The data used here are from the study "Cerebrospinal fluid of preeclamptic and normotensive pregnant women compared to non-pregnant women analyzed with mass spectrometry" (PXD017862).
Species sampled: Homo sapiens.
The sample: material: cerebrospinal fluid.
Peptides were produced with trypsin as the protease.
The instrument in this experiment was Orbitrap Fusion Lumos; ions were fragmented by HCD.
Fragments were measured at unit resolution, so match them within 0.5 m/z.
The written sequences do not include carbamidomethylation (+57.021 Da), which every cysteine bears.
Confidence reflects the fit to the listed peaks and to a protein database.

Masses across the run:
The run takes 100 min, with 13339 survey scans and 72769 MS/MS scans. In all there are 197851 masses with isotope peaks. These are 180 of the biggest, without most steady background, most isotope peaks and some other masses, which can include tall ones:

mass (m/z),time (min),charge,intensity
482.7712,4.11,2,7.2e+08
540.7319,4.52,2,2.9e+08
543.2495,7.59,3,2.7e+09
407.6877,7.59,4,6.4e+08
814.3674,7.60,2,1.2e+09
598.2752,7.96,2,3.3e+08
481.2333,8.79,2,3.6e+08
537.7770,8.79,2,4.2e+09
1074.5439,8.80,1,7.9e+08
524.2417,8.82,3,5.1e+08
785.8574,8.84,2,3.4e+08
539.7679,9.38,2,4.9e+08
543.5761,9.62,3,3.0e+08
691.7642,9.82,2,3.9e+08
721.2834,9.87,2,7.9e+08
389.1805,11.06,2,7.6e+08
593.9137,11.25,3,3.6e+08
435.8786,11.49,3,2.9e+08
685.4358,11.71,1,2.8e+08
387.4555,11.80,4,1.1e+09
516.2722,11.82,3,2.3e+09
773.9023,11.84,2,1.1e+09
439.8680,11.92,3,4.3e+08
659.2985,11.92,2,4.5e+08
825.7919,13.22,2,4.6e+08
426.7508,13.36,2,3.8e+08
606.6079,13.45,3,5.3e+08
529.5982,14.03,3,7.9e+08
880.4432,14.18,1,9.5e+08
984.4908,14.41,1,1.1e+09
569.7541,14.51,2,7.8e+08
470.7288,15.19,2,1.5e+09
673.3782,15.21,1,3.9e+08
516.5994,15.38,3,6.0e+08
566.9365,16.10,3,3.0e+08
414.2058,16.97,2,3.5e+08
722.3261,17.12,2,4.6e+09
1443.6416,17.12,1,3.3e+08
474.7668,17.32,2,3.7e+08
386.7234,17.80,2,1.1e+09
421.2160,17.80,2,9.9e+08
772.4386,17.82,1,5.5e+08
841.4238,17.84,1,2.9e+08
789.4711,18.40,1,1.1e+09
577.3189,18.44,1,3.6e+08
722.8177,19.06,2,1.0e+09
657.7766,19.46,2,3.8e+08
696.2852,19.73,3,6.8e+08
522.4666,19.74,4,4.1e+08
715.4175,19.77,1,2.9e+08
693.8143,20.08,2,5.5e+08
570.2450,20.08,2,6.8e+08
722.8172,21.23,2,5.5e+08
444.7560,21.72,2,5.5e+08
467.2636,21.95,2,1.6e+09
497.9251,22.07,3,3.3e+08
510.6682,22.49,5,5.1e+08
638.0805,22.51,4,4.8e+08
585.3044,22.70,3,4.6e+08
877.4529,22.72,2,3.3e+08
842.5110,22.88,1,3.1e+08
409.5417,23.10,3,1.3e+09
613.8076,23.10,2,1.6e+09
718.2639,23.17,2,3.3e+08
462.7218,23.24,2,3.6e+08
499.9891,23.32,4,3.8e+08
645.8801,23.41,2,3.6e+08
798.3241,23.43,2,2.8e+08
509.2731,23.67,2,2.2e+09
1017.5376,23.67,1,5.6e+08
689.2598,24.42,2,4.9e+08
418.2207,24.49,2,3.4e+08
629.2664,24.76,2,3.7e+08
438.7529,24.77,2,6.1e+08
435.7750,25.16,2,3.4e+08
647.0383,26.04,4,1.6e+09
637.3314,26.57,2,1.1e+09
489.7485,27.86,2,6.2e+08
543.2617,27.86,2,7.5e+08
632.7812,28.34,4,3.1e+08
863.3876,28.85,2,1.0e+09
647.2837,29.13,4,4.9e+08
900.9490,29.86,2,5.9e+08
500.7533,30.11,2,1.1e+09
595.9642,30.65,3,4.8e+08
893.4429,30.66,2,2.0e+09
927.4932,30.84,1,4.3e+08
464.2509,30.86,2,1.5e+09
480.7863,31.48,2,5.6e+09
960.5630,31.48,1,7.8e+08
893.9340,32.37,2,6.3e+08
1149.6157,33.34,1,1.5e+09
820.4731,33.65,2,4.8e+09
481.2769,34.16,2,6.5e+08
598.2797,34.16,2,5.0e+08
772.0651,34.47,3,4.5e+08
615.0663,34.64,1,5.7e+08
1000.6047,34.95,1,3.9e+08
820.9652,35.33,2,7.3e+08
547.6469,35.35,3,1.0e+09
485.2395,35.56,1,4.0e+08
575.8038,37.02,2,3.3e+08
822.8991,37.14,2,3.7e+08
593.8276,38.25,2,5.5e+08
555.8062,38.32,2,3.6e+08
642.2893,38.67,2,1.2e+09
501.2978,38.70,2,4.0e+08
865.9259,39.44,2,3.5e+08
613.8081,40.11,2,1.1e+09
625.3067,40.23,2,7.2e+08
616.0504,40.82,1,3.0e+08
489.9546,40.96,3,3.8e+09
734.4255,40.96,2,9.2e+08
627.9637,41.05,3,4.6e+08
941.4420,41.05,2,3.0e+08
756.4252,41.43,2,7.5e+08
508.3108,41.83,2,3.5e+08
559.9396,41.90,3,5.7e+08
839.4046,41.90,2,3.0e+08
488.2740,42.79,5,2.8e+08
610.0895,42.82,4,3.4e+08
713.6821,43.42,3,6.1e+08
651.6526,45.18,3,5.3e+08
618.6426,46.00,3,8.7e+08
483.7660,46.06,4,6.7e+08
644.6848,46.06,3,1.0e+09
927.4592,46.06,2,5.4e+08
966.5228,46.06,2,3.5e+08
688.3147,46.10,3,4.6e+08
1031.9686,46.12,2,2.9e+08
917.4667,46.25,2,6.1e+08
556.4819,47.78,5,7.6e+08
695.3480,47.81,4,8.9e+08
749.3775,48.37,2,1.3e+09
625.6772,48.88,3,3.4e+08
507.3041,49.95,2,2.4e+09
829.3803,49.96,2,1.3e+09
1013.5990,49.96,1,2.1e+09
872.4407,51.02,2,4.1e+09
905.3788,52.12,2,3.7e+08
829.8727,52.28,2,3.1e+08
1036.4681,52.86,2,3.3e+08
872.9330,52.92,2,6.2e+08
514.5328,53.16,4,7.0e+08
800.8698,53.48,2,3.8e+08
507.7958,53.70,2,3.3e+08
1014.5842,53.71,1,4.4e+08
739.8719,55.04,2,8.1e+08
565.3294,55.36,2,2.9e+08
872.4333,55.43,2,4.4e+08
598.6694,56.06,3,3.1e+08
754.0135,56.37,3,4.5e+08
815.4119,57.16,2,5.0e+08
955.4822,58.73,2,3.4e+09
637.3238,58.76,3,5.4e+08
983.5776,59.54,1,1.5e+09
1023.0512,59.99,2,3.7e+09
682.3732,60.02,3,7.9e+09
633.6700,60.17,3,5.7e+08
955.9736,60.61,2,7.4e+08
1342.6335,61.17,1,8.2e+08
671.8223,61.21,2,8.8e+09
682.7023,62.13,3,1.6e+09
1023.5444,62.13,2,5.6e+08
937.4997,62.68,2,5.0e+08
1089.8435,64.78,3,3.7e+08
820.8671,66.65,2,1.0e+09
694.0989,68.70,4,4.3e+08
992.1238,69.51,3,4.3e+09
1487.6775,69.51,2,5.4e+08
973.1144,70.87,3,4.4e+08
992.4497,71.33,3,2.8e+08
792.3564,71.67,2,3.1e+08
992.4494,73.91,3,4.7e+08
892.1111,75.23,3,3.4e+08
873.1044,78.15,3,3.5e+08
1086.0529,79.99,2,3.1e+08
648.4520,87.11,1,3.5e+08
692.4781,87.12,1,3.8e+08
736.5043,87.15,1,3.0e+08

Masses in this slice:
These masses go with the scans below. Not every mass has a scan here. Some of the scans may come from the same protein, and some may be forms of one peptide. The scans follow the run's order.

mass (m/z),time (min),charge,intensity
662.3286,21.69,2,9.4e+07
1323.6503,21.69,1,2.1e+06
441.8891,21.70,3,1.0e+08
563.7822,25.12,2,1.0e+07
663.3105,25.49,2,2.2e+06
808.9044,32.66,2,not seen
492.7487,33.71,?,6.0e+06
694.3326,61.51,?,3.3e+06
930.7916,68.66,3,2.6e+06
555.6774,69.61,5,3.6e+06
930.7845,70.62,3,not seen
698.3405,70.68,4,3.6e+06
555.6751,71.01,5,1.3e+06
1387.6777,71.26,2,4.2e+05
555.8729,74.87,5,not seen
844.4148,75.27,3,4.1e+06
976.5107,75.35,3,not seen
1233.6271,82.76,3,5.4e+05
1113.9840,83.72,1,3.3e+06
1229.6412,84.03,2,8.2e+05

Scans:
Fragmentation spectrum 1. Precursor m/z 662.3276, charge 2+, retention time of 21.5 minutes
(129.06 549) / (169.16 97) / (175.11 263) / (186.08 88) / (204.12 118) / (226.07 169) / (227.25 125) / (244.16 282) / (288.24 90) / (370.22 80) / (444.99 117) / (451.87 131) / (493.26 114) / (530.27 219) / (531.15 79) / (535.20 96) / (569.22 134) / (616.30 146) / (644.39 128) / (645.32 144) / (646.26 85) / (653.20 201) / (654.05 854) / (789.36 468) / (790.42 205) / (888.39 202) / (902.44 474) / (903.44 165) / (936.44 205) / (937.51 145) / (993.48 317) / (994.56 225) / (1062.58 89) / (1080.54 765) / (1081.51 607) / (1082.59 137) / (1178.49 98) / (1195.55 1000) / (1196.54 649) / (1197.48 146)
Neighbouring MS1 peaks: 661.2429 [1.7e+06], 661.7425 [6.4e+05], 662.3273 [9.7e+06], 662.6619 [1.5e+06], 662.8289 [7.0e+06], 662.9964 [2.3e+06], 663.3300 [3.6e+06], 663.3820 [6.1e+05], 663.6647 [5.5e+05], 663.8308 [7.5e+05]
Interpreted peaks:
m/z 175.11: y1 +R
m/z 288.24: y2 +L
m/z 530.27: y4 +NQ
m/z 789.36: y6 +QM
m/z 936.44: y7 +F
m/z 993.48: y8 +G
m/z 1080.54: y9 +S
m/z 1195.55: y10 +D
m/z 244.16: b2 +KD
m/z 535.20: b5 +SGF
m/z 644.39: y5-NH3
m/z 1062.58: y9-H2O
m/z 1178.49: y10-NH3
m/z 226.07: b2-H2O
m/z 370.22: b4-H2O
m/z 645.32: b6-H2O
m/z 653.20: p-H2O^2
m/z 531.15: y4+i
m/z 790.42: y6+i
m/z 937.51: y7+i
m/z 994.56: y8+i
m/z 1081.51: y9+i
m/z 1196.54: y10+i
Possible identities: {"KDSGFQMNQLR": 0.99}
From: Serotransferrin (TF, P02787)

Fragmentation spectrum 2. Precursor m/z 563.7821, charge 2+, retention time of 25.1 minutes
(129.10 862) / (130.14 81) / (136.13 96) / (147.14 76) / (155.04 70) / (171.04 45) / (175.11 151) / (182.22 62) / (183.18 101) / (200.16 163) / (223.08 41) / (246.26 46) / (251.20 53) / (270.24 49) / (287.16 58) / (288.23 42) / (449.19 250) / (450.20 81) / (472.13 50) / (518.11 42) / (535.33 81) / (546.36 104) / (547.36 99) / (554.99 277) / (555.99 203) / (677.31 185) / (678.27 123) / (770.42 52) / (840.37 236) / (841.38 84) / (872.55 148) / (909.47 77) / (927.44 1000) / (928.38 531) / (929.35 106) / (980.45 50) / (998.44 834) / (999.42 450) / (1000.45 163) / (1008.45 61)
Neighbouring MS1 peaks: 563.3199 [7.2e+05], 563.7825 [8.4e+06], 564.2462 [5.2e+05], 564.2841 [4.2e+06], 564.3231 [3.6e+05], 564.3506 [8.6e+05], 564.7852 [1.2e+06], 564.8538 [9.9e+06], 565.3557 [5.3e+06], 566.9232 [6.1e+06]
Interpreted peaks: no assignments
Possible identities: unidentified

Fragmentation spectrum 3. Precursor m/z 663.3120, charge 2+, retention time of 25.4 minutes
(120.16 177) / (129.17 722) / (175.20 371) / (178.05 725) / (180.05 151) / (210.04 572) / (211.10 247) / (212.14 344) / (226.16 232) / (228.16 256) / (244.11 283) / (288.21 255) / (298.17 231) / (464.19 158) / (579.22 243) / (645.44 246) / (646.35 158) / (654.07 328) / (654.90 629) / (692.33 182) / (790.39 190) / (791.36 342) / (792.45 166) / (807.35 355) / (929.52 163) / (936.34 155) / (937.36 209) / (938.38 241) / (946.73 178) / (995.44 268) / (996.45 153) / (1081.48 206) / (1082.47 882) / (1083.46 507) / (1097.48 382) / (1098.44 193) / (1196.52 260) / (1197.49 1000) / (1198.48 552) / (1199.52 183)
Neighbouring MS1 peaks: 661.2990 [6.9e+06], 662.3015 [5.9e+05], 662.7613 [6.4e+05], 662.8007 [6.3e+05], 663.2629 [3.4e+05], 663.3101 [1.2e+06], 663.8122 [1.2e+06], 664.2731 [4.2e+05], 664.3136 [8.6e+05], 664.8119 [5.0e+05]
Relative to scan 1, this peptide measures about 1.97 Da heavier. Shared peaks include scan 1's b2, y1 and y2.
Interpreted peaks:
m/z 175.20: y1 +R
m/z 288.21: y2 +L
m/z 791.36: y6
m/z 938.38: y7 +F
m/z 995.44: y8 +G
m/z 1082.47: y9 +S
m/z 1197.49: y10 +D
m/z 244.11: b2 +KD
m/z 226.16: b2-H2O
m/z 654.07: p-H2O^2
m/z 120.16: imm(F)
m/z 792.45: y6+i
m/z 996.45: y8+i
m/z 1083.46: y9+i
m/z 1198.48: y10+i
Possible identities: {"KDSGFQ[+0.9840]MNQ[+0.9840]LR": 0.60, "KDSGFQMN[+0.9840]Q[+0.9840]LR": 0.25, "KDSGFQ[+0.9840]MN[+0.9840]QLR": 0.10}
The peaks do not settle the modification site.
From: Serotransferrin (TF, P02787)

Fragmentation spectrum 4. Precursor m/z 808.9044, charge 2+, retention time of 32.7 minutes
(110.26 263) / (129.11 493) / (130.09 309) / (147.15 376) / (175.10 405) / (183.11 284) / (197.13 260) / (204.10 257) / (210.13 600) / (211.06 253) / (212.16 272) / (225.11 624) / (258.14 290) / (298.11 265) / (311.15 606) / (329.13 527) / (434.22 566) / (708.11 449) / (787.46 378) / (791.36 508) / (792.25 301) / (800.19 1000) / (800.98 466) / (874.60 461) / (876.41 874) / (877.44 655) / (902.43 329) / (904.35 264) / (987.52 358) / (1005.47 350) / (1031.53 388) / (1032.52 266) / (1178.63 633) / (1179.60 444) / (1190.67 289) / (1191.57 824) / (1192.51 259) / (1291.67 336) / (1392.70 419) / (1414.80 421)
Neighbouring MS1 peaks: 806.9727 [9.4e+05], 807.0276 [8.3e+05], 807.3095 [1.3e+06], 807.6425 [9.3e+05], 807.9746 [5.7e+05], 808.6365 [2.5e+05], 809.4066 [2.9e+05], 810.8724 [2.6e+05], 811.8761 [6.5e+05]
Interpreted peaks:
m/z 175.10: y1 +R
m/z 787.46: y7
m/z 902.43: y8 +N[+0.9840]
m/z 1031.53: y9 +E
m/z 1178.63: y10 +F
m/z 1291.67: y11 +I
m/z 1392.70: y12 +T
m/z 225.11: b2 +HS
m/z 197.13: a2
m/z 298.11: a3
m/z 800.19: p-H2O^2
m/z 1032.52: y9+i
m/z 1179.60: y10+i
Possible identities: {"HSTIFEN[+0.9840]LANKADR": 0.90}
From: Serotransferrin (TF, P02787)

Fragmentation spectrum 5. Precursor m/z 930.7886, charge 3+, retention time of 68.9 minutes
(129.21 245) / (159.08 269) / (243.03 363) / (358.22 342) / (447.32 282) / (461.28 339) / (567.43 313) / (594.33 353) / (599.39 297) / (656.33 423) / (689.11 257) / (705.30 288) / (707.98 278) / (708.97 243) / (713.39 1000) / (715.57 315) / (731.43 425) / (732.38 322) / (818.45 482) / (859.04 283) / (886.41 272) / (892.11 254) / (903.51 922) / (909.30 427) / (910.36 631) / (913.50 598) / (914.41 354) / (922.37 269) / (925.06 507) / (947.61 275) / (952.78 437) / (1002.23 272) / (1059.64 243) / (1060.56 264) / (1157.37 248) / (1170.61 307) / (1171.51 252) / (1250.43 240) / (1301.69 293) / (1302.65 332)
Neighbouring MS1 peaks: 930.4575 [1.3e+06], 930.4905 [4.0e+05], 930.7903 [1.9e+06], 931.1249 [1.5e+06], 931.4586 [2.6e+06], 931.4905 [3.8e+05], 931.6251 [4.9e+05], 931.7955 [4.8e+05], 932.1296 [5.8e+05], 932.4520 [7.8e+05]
Interpreted peaks:
m/z 447.32: y4
m/z 594.33: y5 +F
m/z 731.43: y6 +H
m/z 1059.64: y9 +AQE
m/z 1301.69: y11 +NQ
m/z 707.98: y12^2 +L
m/z 922.37: y15^2 +WEL
m/z 1157.37: y19^2
m/z 947.61: b9
m/z 567.43: b10^2 +W
m/z 129.21: y1-H2O
m/z 159.08: imm(W)
Possible identities: {"SM[+15.9949]GGKEDLIWELLNQAQEHFGKDK as its M+1 isotope": 0.35, "SMGGKEDLIW[+15.9949]ELLNQAQ[+0.9840]EHFGKDK": 0.30, "SM[+15.9949]GGKEDLIWELLNQAQ[+0.9840]EHFGKDK": 0.15, "SM[+15.9949]GGKEDLIWELLNQ[+0.9840]AQEHFGKDK": 0.05}
From: Serotransferrin (TF, P02787)

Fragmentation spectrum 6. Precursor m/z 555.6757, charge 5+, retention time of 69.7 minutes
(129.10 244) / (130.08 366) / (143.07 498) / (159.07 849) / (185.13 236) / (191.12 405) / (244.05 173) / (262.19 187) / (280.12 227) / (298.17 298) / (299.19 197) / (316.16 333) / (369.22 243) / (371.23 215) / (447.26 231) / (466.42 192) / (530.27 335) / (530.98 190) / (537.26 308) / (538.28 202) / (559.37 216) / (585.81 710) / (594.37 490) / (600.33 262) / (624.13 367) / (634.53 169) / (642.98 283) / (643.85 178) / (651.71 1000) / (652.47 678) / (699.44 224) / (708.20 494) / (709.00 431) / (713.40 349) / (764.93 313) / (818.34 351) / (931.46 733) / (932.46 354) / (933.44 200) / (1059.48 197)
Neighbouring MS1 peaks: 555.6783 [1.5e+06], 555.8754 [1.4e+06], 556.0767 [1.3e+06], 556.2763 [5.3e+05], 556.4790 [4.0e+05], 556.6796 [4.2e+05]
Interpreted peaks:
m/z 262.19: y2 +DK
m/z 447.26: y4 +GK
m/z 594.37: y5 +F
m/z 1059.48: y9
m/z 530.27: y9^2
m/z 708.20: y12^2 +LNQ[+0.9840]
m/z 764.93: y13^2 +L
m/z 818.34: b8
m/z 931.46: b9 +I
m/z 466.42: b9^2
m/z 559.37: b10^2 +W
m/z 624.13: b11^2 +E
m/z 129.10: y1-H2O
m/z 244.05: y2-H2O
m/z 699.44: y12-H2O^2
m/z 191.12: a2
m/z 159.07: imm(W)
m/z 932.46: b9+i
Possible identities: {"SMGGKEDLIWELLNQ[+0.9840]AQEHFGKDK": 0.50, "SMGGKEDLIWELLN[+0.9840]QAQEHFGKDK": 0.35}
The peaks do not settle the modification site.
From: Serotransferrin (TF, P02787)

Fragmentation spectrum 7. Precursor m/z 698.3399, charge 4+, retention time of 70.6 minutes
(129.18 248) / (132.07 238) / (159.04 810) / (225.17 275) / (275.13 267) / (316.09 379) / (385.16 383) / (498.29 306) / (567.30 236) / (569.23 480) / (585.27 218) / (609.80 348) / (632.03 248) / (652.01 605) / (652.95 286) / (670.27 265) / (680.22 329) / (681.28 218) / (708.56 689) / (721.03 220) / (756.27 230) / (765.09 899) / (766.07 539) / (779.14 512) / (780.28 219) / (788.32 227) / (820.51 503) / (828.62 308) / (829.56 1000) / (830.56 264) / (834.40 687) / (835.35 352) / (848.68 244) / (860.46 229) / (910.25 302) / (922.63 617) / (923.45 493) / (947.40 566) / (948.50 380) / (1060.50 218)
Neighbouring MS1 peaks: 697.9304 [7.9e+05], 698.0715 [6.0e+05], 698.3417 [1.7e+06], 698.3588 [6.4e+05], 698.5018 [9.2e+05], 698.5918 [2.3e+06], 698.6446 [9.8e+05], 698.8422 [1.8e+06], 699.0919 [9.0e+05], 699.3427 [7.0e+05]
Interpreted peaks:
m/z 132.07: y2^2 +DK
m/z 860.46: y7
m/z 1060.50: y9 +AQ[+0.9840]
m/z 652.01: y11^2 +NQ
m/z 708.56: y12^2 +L
m/z 765.09: y13^2 +L
m/z 829.56: y14^2 +E
m/z 922.63: y15^2 +W
m/z 721.03: b7
m/z 834.40: b8 +L
m/z 947.40: b9 +I
m/z 567.30: b10^2 +W
m/z 632.03: b11^2 +E
m/z 129.18: y1-H2O
m/z 159.04: imm(W)
m/z 835.35: b8+i
m/z 948.50: b9+i
Possible identities: {"SM[+15.9949]GGKEDLIWELLNQAQ[+0.9840]EHFGKDK": 0.70, "SM[+15.9949]GGKEDLIWELLNQ[+0.9840]AQEHFGKDK": 0.10, "SM[+15.9949]GGKEDLIWELLN[+0.9840]QAQEHFGKDK": 0.10}
The peaks do not settle the modification site.
From: Serotransferrin (TF, P02787)

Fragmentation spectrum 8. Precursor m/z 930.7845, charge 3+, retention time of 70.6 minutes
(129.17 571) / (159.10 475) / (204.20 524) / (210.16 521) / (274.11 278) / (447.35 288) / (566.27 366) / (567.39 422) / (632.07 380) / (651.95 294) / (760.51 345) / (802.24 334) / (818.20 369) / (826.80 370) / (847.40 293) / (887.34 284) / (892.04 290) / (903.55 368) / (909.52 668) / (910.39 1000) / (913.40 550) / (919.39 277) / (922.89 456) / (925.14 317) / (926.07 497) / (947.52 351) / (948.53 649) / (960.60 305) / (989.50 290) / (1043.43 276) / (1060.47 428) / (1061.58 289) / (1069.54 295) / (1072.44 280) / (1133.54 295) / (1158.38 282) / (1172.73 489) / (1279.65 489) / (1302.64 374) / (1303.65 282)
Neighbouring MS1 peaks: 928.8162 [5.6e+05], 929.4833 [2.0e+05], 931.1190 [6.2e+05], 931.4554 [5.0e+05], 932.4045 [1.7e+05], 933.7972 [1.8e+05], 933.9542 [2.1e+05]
Interpreted peaks:
m/z 447.35: y4
m/z 989.50: y8
m/z 1060.47: y9 +A
m/z 1302.64: y11 +NQ
m/z 651.95: y11^2
m/z 922.89: y15^2
m/z 947.52: b9
m/z 1133.54: b10 +W
m/z 567.39: b10^2
m/z 632.07: b11^2 +E
m/z 802.24: b14^2 +LLN
m/z 1172.73: b20^2
m/z 129.17: y1-H2O
m/z 1043.43: y9-NH3
m/z 274.11: b3-H2O
m/z 919.39: a9
m/z 925.14: p-H2O^3
m/z 159.10: imm(W)
m/z 1061.58: y9+i
m/z 1303.65: y11+i
Possible identities: {"SM[+15.9949]GGKEDLIWELLNQAQ[+0.9840]EHFGKDK": 0.85}
From: Serotransferrin (TF, P02787)

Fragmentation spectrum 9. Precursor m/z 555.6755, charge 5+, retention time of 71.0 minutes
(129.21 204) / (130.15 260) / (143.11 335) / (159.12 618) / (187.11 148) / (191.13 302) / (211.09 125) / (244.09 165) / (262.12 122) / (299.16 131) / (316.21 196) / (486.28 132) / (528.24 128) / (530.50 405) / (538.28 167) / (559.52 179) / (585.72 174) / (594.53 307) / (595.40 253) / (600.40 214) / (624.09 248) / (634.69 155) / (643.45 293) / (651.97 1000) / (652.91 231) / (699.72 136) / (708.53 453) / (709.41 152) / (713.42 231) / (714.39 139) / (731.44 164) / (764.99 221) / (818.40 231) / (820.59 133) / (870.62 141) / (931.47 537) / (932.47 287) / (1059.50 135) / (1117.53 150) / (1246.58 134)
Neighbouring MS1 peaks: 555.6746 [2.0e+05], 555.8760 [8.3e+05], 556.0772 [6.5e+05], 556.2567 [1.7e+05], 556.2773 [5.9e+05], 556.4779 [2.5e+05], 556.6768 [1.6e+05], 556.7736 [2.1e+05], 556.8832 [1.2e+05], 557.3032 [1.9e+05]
Interpreted peaks:
m/z 262.12: y2 +DK
m/z 594.53: y5 +FGK
m/z 731.44: y6 +H
m/z 1059.50: y9 +AQE
m/z 530.50: y9^2
m/z 651.97: y11^2 +NQ[+0.9840]
m/z 708.53: y12^2 +L
m/z 764.99: y13^2 +L
m/z 818.40: b8
m/z 931.47: b9 +I
m/z 1117.53: b10 +W
m/z 559.52: b10^2
m/z 1246.58: b11 +E
m/z 624.09: b11^2
m/z 129.21: y1-H2O
m/z 130.15: y1-NH3
m/z 244.09: y2-H2O
m/z 713.42: y6-H2O
m/z 820.59: y14-H2O^2
m/z 191.13: a2
m/z 159.12: imm(W)
m/z 714.39: y6-H2O+i
m/z 932.47: b9+i
Possible identities: {"SMGGKEDLIWELLNQ[+0.9840]AQEHFGKDK": 0.45, "SMGGKEDLIWELLN[+0.9840]QAQEHFGKDK": 0.35, "SMGGKEDLIWELLNQAQ[+0.9840]EHFGKDK": 0.10}
The peaks do not settle the modification site.
From: Serotransferrin (TF, P02787)

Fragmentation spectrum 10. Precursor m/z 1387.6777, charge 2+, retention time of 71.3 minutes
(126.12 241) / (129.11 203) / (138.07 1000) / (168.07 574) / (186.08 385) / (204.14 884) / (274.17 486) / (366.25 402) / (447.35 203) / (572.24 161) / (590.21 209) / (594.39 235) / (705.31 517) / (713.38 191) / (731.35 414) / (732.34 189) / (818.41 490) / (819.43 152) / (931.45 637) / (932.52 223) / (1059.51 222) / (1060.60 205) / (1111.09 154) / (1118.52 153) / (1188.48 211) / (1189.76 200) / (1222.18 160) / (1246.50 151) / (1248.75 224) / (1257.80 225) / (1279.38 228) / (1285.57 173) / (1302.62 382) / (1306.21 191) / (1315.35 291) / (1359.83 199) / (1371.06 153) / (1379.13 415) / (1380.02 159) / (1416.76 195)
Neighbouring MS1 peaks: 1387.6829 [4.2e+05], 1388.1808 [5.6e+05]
Relative to scan 8, this peptide measures about 15.99 Da lighter. Recurring here: scan 8's y4 and y11. Shifted by that mass: that scan's b9 to 931.45.
Interpreted peaks:
m/z 447.35: y4
m/z 594.39: y5 +F
m/z 731.35: y6 +H
m/z 1059.51: y9 +AQE
m/z 1188.48: y10 +Q[+0.9840]
m/z 1302.62: y11 +N
m/z 590.21: b6
m/z 705.31: b7 +D
m/z 818.41: b8 +L
m/z 931.45: b9 +I
m/z 1246.50: b11 +WE
m/z 129.11: y1-H2O
m/z 713.38: y6-H2O
m/z 1285.57: y11-NH3
m/z 572.24: b6-H2O
m/z 1379.13: p-H2O^2
m/z 732.34: y6+i
m/z 819.43: b8+i
m/z 932.52: b9+i
Possible identities: {"SMGGKEDLIWELLNQ[+0.9840]AQEHFGKDK": 0.60, "SMGGKEDLIWELLNQAQ[+0.9840]EHFGKDK": 0.35}
The peaks do not settle the modification site.
From: Serotransferrin (TF, P02787)

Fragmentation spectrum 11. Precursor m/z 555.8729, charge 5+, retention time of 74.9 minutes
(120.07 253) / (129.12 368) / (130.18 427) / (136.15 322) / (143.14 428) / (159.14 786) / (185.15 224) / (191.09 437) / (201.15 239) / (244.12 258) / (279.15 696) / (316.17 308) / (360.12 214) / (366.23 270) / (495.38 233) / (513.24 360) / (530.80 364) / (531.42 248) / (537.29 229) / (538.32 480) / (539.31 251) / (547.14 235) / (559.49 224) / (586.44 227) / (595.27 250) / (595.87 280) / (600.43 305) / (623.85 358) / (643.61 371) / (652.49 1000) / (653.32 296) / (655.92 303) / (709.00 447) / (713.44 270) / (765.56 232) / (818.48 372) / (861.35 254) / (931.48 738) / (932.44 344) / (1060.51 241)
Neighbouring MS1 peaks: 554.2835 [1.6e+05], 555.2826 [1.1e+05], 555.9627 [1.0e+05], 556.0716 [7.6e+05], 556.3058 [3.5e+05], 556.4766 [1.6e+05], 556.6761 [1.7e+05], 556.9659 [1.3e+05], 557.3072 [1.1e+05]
Interpreted peaks:
m/z 366.23: y6^2
m/z 495.38: y8^2 +Q[+0.9840]E
m/z 1060.51: y9 +A
m/z 530.80: y9^2
m/z 595.27: y10^2 +Q[+0.9840]
m/z 652.49: y11^2 +N
m/z 709.00: y12^2 +L
m/z 765.56: y13^2 +L
m/z 818.48: b8
m/z 931.48: b9 +I
m/z 559.49: b10^2 +W
m/z 623.85: b11^2 +E
m/z 129.12: y1-H2O
m/z 244.12: y2-H2O
m/z 713.44: y6-H2O
m/z 201.15: b2-H2O
m/z 191.09: a2
m/z 120.07: imm(F)
m/z 159.14: imm(W)
m/z 932.44: b9+i
Possible identities: {"SMGGKEDLIWELLNQ[+0.9840]AQ[+0.9840]EHFGKDK": 0.70, "SMGGKEDLIWELLN[+0.9840]QAQ[+0.9840]EHFGKDK": 0.15}
The peaks do not settle the modification site.
From: Serotransferrin (TF, P02787)

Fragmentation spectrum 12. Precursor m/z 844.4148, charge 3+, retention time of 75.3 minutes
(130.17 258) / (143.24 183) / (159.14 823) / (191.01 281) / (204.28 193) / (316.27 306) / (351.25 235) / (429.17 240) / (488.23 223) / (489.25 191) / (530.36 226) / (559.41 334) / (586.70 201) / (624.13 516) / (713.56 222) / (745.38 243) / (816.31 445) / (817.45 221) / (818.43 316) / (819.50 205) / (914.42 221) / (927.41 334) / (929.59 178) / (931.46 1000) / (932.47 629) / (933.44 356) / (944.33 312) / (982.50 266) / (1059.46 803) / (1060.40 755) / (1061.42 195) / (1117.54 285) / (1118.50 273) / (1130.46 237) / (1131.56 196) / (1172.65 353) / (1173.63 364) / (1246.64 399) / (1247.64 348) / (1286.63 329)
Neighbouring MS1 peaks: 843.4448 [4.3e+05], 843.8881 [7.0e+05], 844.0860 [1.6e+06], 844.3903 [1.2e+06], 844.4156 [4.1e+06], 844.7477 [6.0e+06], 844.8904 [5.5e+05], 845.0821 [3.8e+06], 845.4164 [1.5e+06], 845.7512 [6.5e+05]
Interpreted peaks:
m/z 204.28: y2 +GK
m/z 351.25: y3 +F
m/z 488.23: y4 +H
m/z 745.38: y6 +QE
m/z 816.31: y7 +A
m/z 944.33: y8 +Q
m/z 1059.46: y9 +N[+0.9840]
m/z 530.36: y9^2
m/z 1172.65: y10 +L
m/z 586.70: y10^2
m/z 818.43: b8
m/z 931.46: b9 +I
m/z 1117.54: b10 +W
m/z 559.41: b10^2
m/z 1246.64: b11 +E
m/z 624.13: b11^2
m/z 130.17: y1-NH3
m/z 191.01: a2
m/z 914.42: b9-NH3 or y15^2
m/z 159.14: imm(W)
m/z 817.45: y7+i
m/z 819.50: b8+i
m/z 932.47: b9+i
m/z 1247.64: b11+i
Possible identities: {"SMGGKEDLIWELLN[+0.9840]QAQEHFGK": 0.85, "SMGGKEDLIWELLNQ[+0.9840]AQEHFGK": 0.10}
The peaks do not settle the modification site.
From: Serotransferrin (TF, P02787)

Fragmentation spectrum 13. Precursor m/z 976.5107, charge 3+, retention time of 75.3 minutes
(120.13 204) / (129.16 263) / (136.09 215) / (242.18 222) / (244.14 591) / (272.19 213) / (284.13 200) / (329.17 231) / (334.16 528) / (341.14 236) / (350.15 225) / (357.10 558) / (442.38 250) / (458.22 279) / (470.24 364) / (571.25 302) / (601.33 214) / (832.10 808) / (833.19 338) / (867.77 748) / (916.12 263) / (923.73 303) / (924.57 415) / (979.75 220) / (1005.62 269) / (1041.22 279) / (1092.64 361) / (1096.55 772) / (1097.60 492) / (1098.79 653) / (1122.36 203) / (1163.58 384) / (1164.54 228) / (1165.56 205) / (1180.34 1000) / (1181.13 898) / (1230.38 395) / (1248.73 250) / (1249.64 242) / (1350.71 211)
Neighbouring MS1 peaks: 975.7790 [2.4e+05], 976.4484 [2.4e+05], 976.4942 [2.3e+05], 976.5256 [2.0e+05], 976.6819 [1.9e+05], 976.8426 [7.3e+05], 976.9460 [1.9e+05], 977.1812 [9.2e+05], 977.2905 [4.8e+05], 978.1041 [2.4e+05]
Interpreted peaks:
m/z 601.33: y5
m/z 1096.55: y10
m/z 832.10: y15^2
m/z 867.77: y16^2 +A
m/z 923.73: y17^2 +L
m/z 1041.22: y19^2 +AY
m/z 1098.79: y20^2 +D
m/z 1180.34: y21^2 +Y
m/z 357.10: b4
m/z 470.24: b5 +L
m/z 129.16: y1-H2O
m/z 272.19: a3
m/z 329.17: a4
m/z 1005.62: y18^2 or b19-H2O^2
m/z 120.13: imm(F)
m/z 136.09: imm(Y)
m/z 1097.60: y10+i
Possible identities: {"LDAGLVYDAYLAPNNLKPVVAEFYGSK": 0.90}
From: Serotransferrin (TF, P02787)

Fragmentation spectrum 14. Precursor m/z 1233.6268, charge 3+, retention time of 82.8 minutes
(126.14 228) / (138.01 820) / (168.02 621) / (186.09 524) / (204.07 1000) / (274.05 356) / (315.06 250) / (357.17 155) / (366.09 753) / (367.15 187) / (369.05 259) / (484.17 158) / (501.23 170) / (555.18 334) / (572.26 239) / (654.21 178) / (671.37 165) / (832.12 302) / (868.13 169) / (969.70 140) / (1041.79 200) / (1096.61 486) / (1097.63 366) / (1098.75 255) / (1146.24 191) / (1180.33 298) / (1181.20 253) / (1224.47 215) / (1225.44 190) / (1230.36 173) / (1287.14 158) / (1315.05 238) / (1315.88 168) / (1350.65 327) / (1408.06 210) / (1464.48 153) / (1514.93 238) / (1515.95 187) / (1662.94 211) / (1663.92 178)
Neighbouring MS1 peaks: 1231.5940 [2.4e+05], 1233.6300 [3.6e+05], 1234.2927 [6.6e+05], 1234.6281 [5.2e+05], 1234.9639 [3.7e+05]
Compared with scan 13, the neutral mass is about 771.35 Da heavier. The peaks in common include scan 13's y10, y15^2 and y21^2.
Interpreted peaks:
m/z 366.09: y6^2
m/z 1096.61: y10
m/z 1662.94: y15
m/z 832.12: y15^2
m/z 1180.33: y21^2
m/z 1315.05: y24^2 +GLV
m/z 1408.06: y26^2 +DA
m/z 1464.48: y27^2 +L
m/z 1514.93: y28^2 +T
m/z 186.09: b2 +AN
m/z 315.06: b3 +E
m/z 501.23: b5 +AD
m/z 572.26: b6 +A
m/z 671.37: b7 +V
m/z 168.02: b2-H2O
m/z 484.17: b5-NH3
m/z 555.18: b6-NH3
m/z 654.21: b7-NH3
m/z 1350.65: b26^2 or y25^2
m/z 1097.63: y10+i
m/z 1663.92: y15+i
Possible identities: {"ANEADAVTLDAGLVYDAYLAPNNLKPVVAEFYGSK": 0.90}
From: Serotransferrin (TF, P02787)

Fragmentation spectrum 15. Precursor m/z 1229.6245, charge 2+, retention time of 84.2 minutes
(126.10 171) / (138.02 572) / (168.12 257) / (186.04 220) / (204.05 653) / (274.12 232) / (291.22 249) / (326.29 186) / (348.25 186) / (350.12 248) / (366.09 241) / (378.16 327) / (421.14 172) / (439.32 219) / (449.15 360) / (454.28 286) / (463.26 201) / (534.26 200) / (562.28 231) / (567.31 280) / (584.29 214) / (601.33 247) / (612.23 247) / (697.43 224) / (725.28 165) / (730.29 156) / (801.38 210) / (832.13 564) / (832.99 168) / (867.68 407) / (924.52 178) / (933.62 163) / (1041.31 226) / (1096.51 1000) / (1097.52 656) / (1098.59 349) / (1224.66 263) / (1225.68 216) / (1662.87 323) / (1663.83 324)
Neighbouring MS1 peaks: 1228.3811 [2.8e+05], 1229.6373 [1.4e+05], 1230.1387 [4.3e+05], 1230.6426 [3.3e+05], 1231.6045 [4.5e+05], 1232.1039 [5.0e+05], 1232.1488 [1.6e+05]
Against scan 13, the neutral mass is about 469.28 Da lighter. Shared peaks include scan 13's y5, y10, y15^2, y16^2 and y19^2.
Interpreted peaks:
m/z 291.22: y3 +GSK
m/z 454.28: y4 +Y
m/z 601.33: y5 +F
m/z 730.29: y6 +E
m/z 801.38: y7 +A
m/z 1096.51: y10 +PVV
m/z 1224.66: y11 +K
m/z 1662.87: y15
m/z 832.13: y15^2
m/z 867.68: y16^2 +A
m/z 1041.31: y19^2 +AYL
m/z 378.16: b3 +VYD
m/z 449.15: b4 +A
m/z 612.23: b5 +Y
m/z 725.28: b6 +L
m/z 274.12: y3-NH3
m/z 350.12: a3
m/z 421.14: a4
m/z 697.43: a6
m/z 584.29: a5 or y5-NH3
m/z 1097.52: y10+i
m/z 1225.68: y11+i
m/z 1663.83: y15+i
Possible identities: {"VYDAYLAPNNLKPVVAEFYGSK": 0.90}
From: Serotransferrin (TF, P02787)

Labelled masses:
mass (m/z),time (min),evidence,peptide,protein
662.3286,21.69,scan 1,KDSGFQMNQLR,TF
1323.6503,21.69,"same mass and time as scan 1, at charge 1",KDSGFQMNQLR,TF
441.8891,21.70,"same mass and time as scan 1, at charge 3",KDSGFQMNQLR,TF
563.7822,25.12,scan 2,unassigned,-
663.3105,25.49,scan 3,KDSGFQ[+0.9840]MNQ[+0.9840]LR (site uncertain),TF
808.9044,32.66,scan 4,HSTIFEN[+0.9840]LANKADR,TF
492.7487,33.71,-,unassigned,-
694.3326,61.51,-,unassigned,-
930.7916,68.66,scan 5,SM[+15.9949]GGKEDLIWELLNQAQEHFGKDK as its M+1 isotope (modification uncertain),TF
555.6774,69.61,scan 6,SMGGKEDLIWELLNQ[+0.9840]AQEHFGKDK (site uncertain),TF
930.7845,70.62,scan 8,SM[+15.9949]GGKEDLIWELLNQAQ[+0.9840]EHFGKDK,TF
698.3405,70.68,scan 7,SM[+15.9949]GGKEDLIWELLNQAQ[+0.9840]EHFGKDK (site uncertain),TF
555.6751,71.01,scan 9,SMGGKEDLIWELLNQ[+0.9840]AQEHFGKDK (site uncertain),TF
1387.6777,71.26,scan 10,SMGGKEDLIWELLNQ[+0.9840]AQEHFGKDK (site uncertain),TF
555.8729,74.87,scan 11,SMGGKEDLIWELLNQ[+0.9840]AQ[+0.9840]EHFGKDK (site uncertain),TF
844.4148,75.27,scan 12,SMGGKEDLIWELLN[+0.9840]QAQEHFGK (site uncertain),TF
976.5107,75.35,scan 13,LDAGLVYDAYLAPNNLKPVVAEFYGSK,TF
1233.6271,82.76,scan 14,ANEADAVTLDAGLVYDAYLAPNNLKPVVAEFYGSK,TF
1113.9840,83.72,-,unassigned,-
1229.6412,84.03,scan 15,VYDAYLAPNNLKPVVAEFYGSK,TF

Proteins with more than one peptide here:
- Scans 1, 3, 4, 5, 6, 7, 8, 9, 10, 11, 12, 13, 14 and 15: 7 peptides of Serotransferrin (TF, P02787). These scans cover residues 73-107, 122-132, 226-239 and 274-297 of its 698 residues.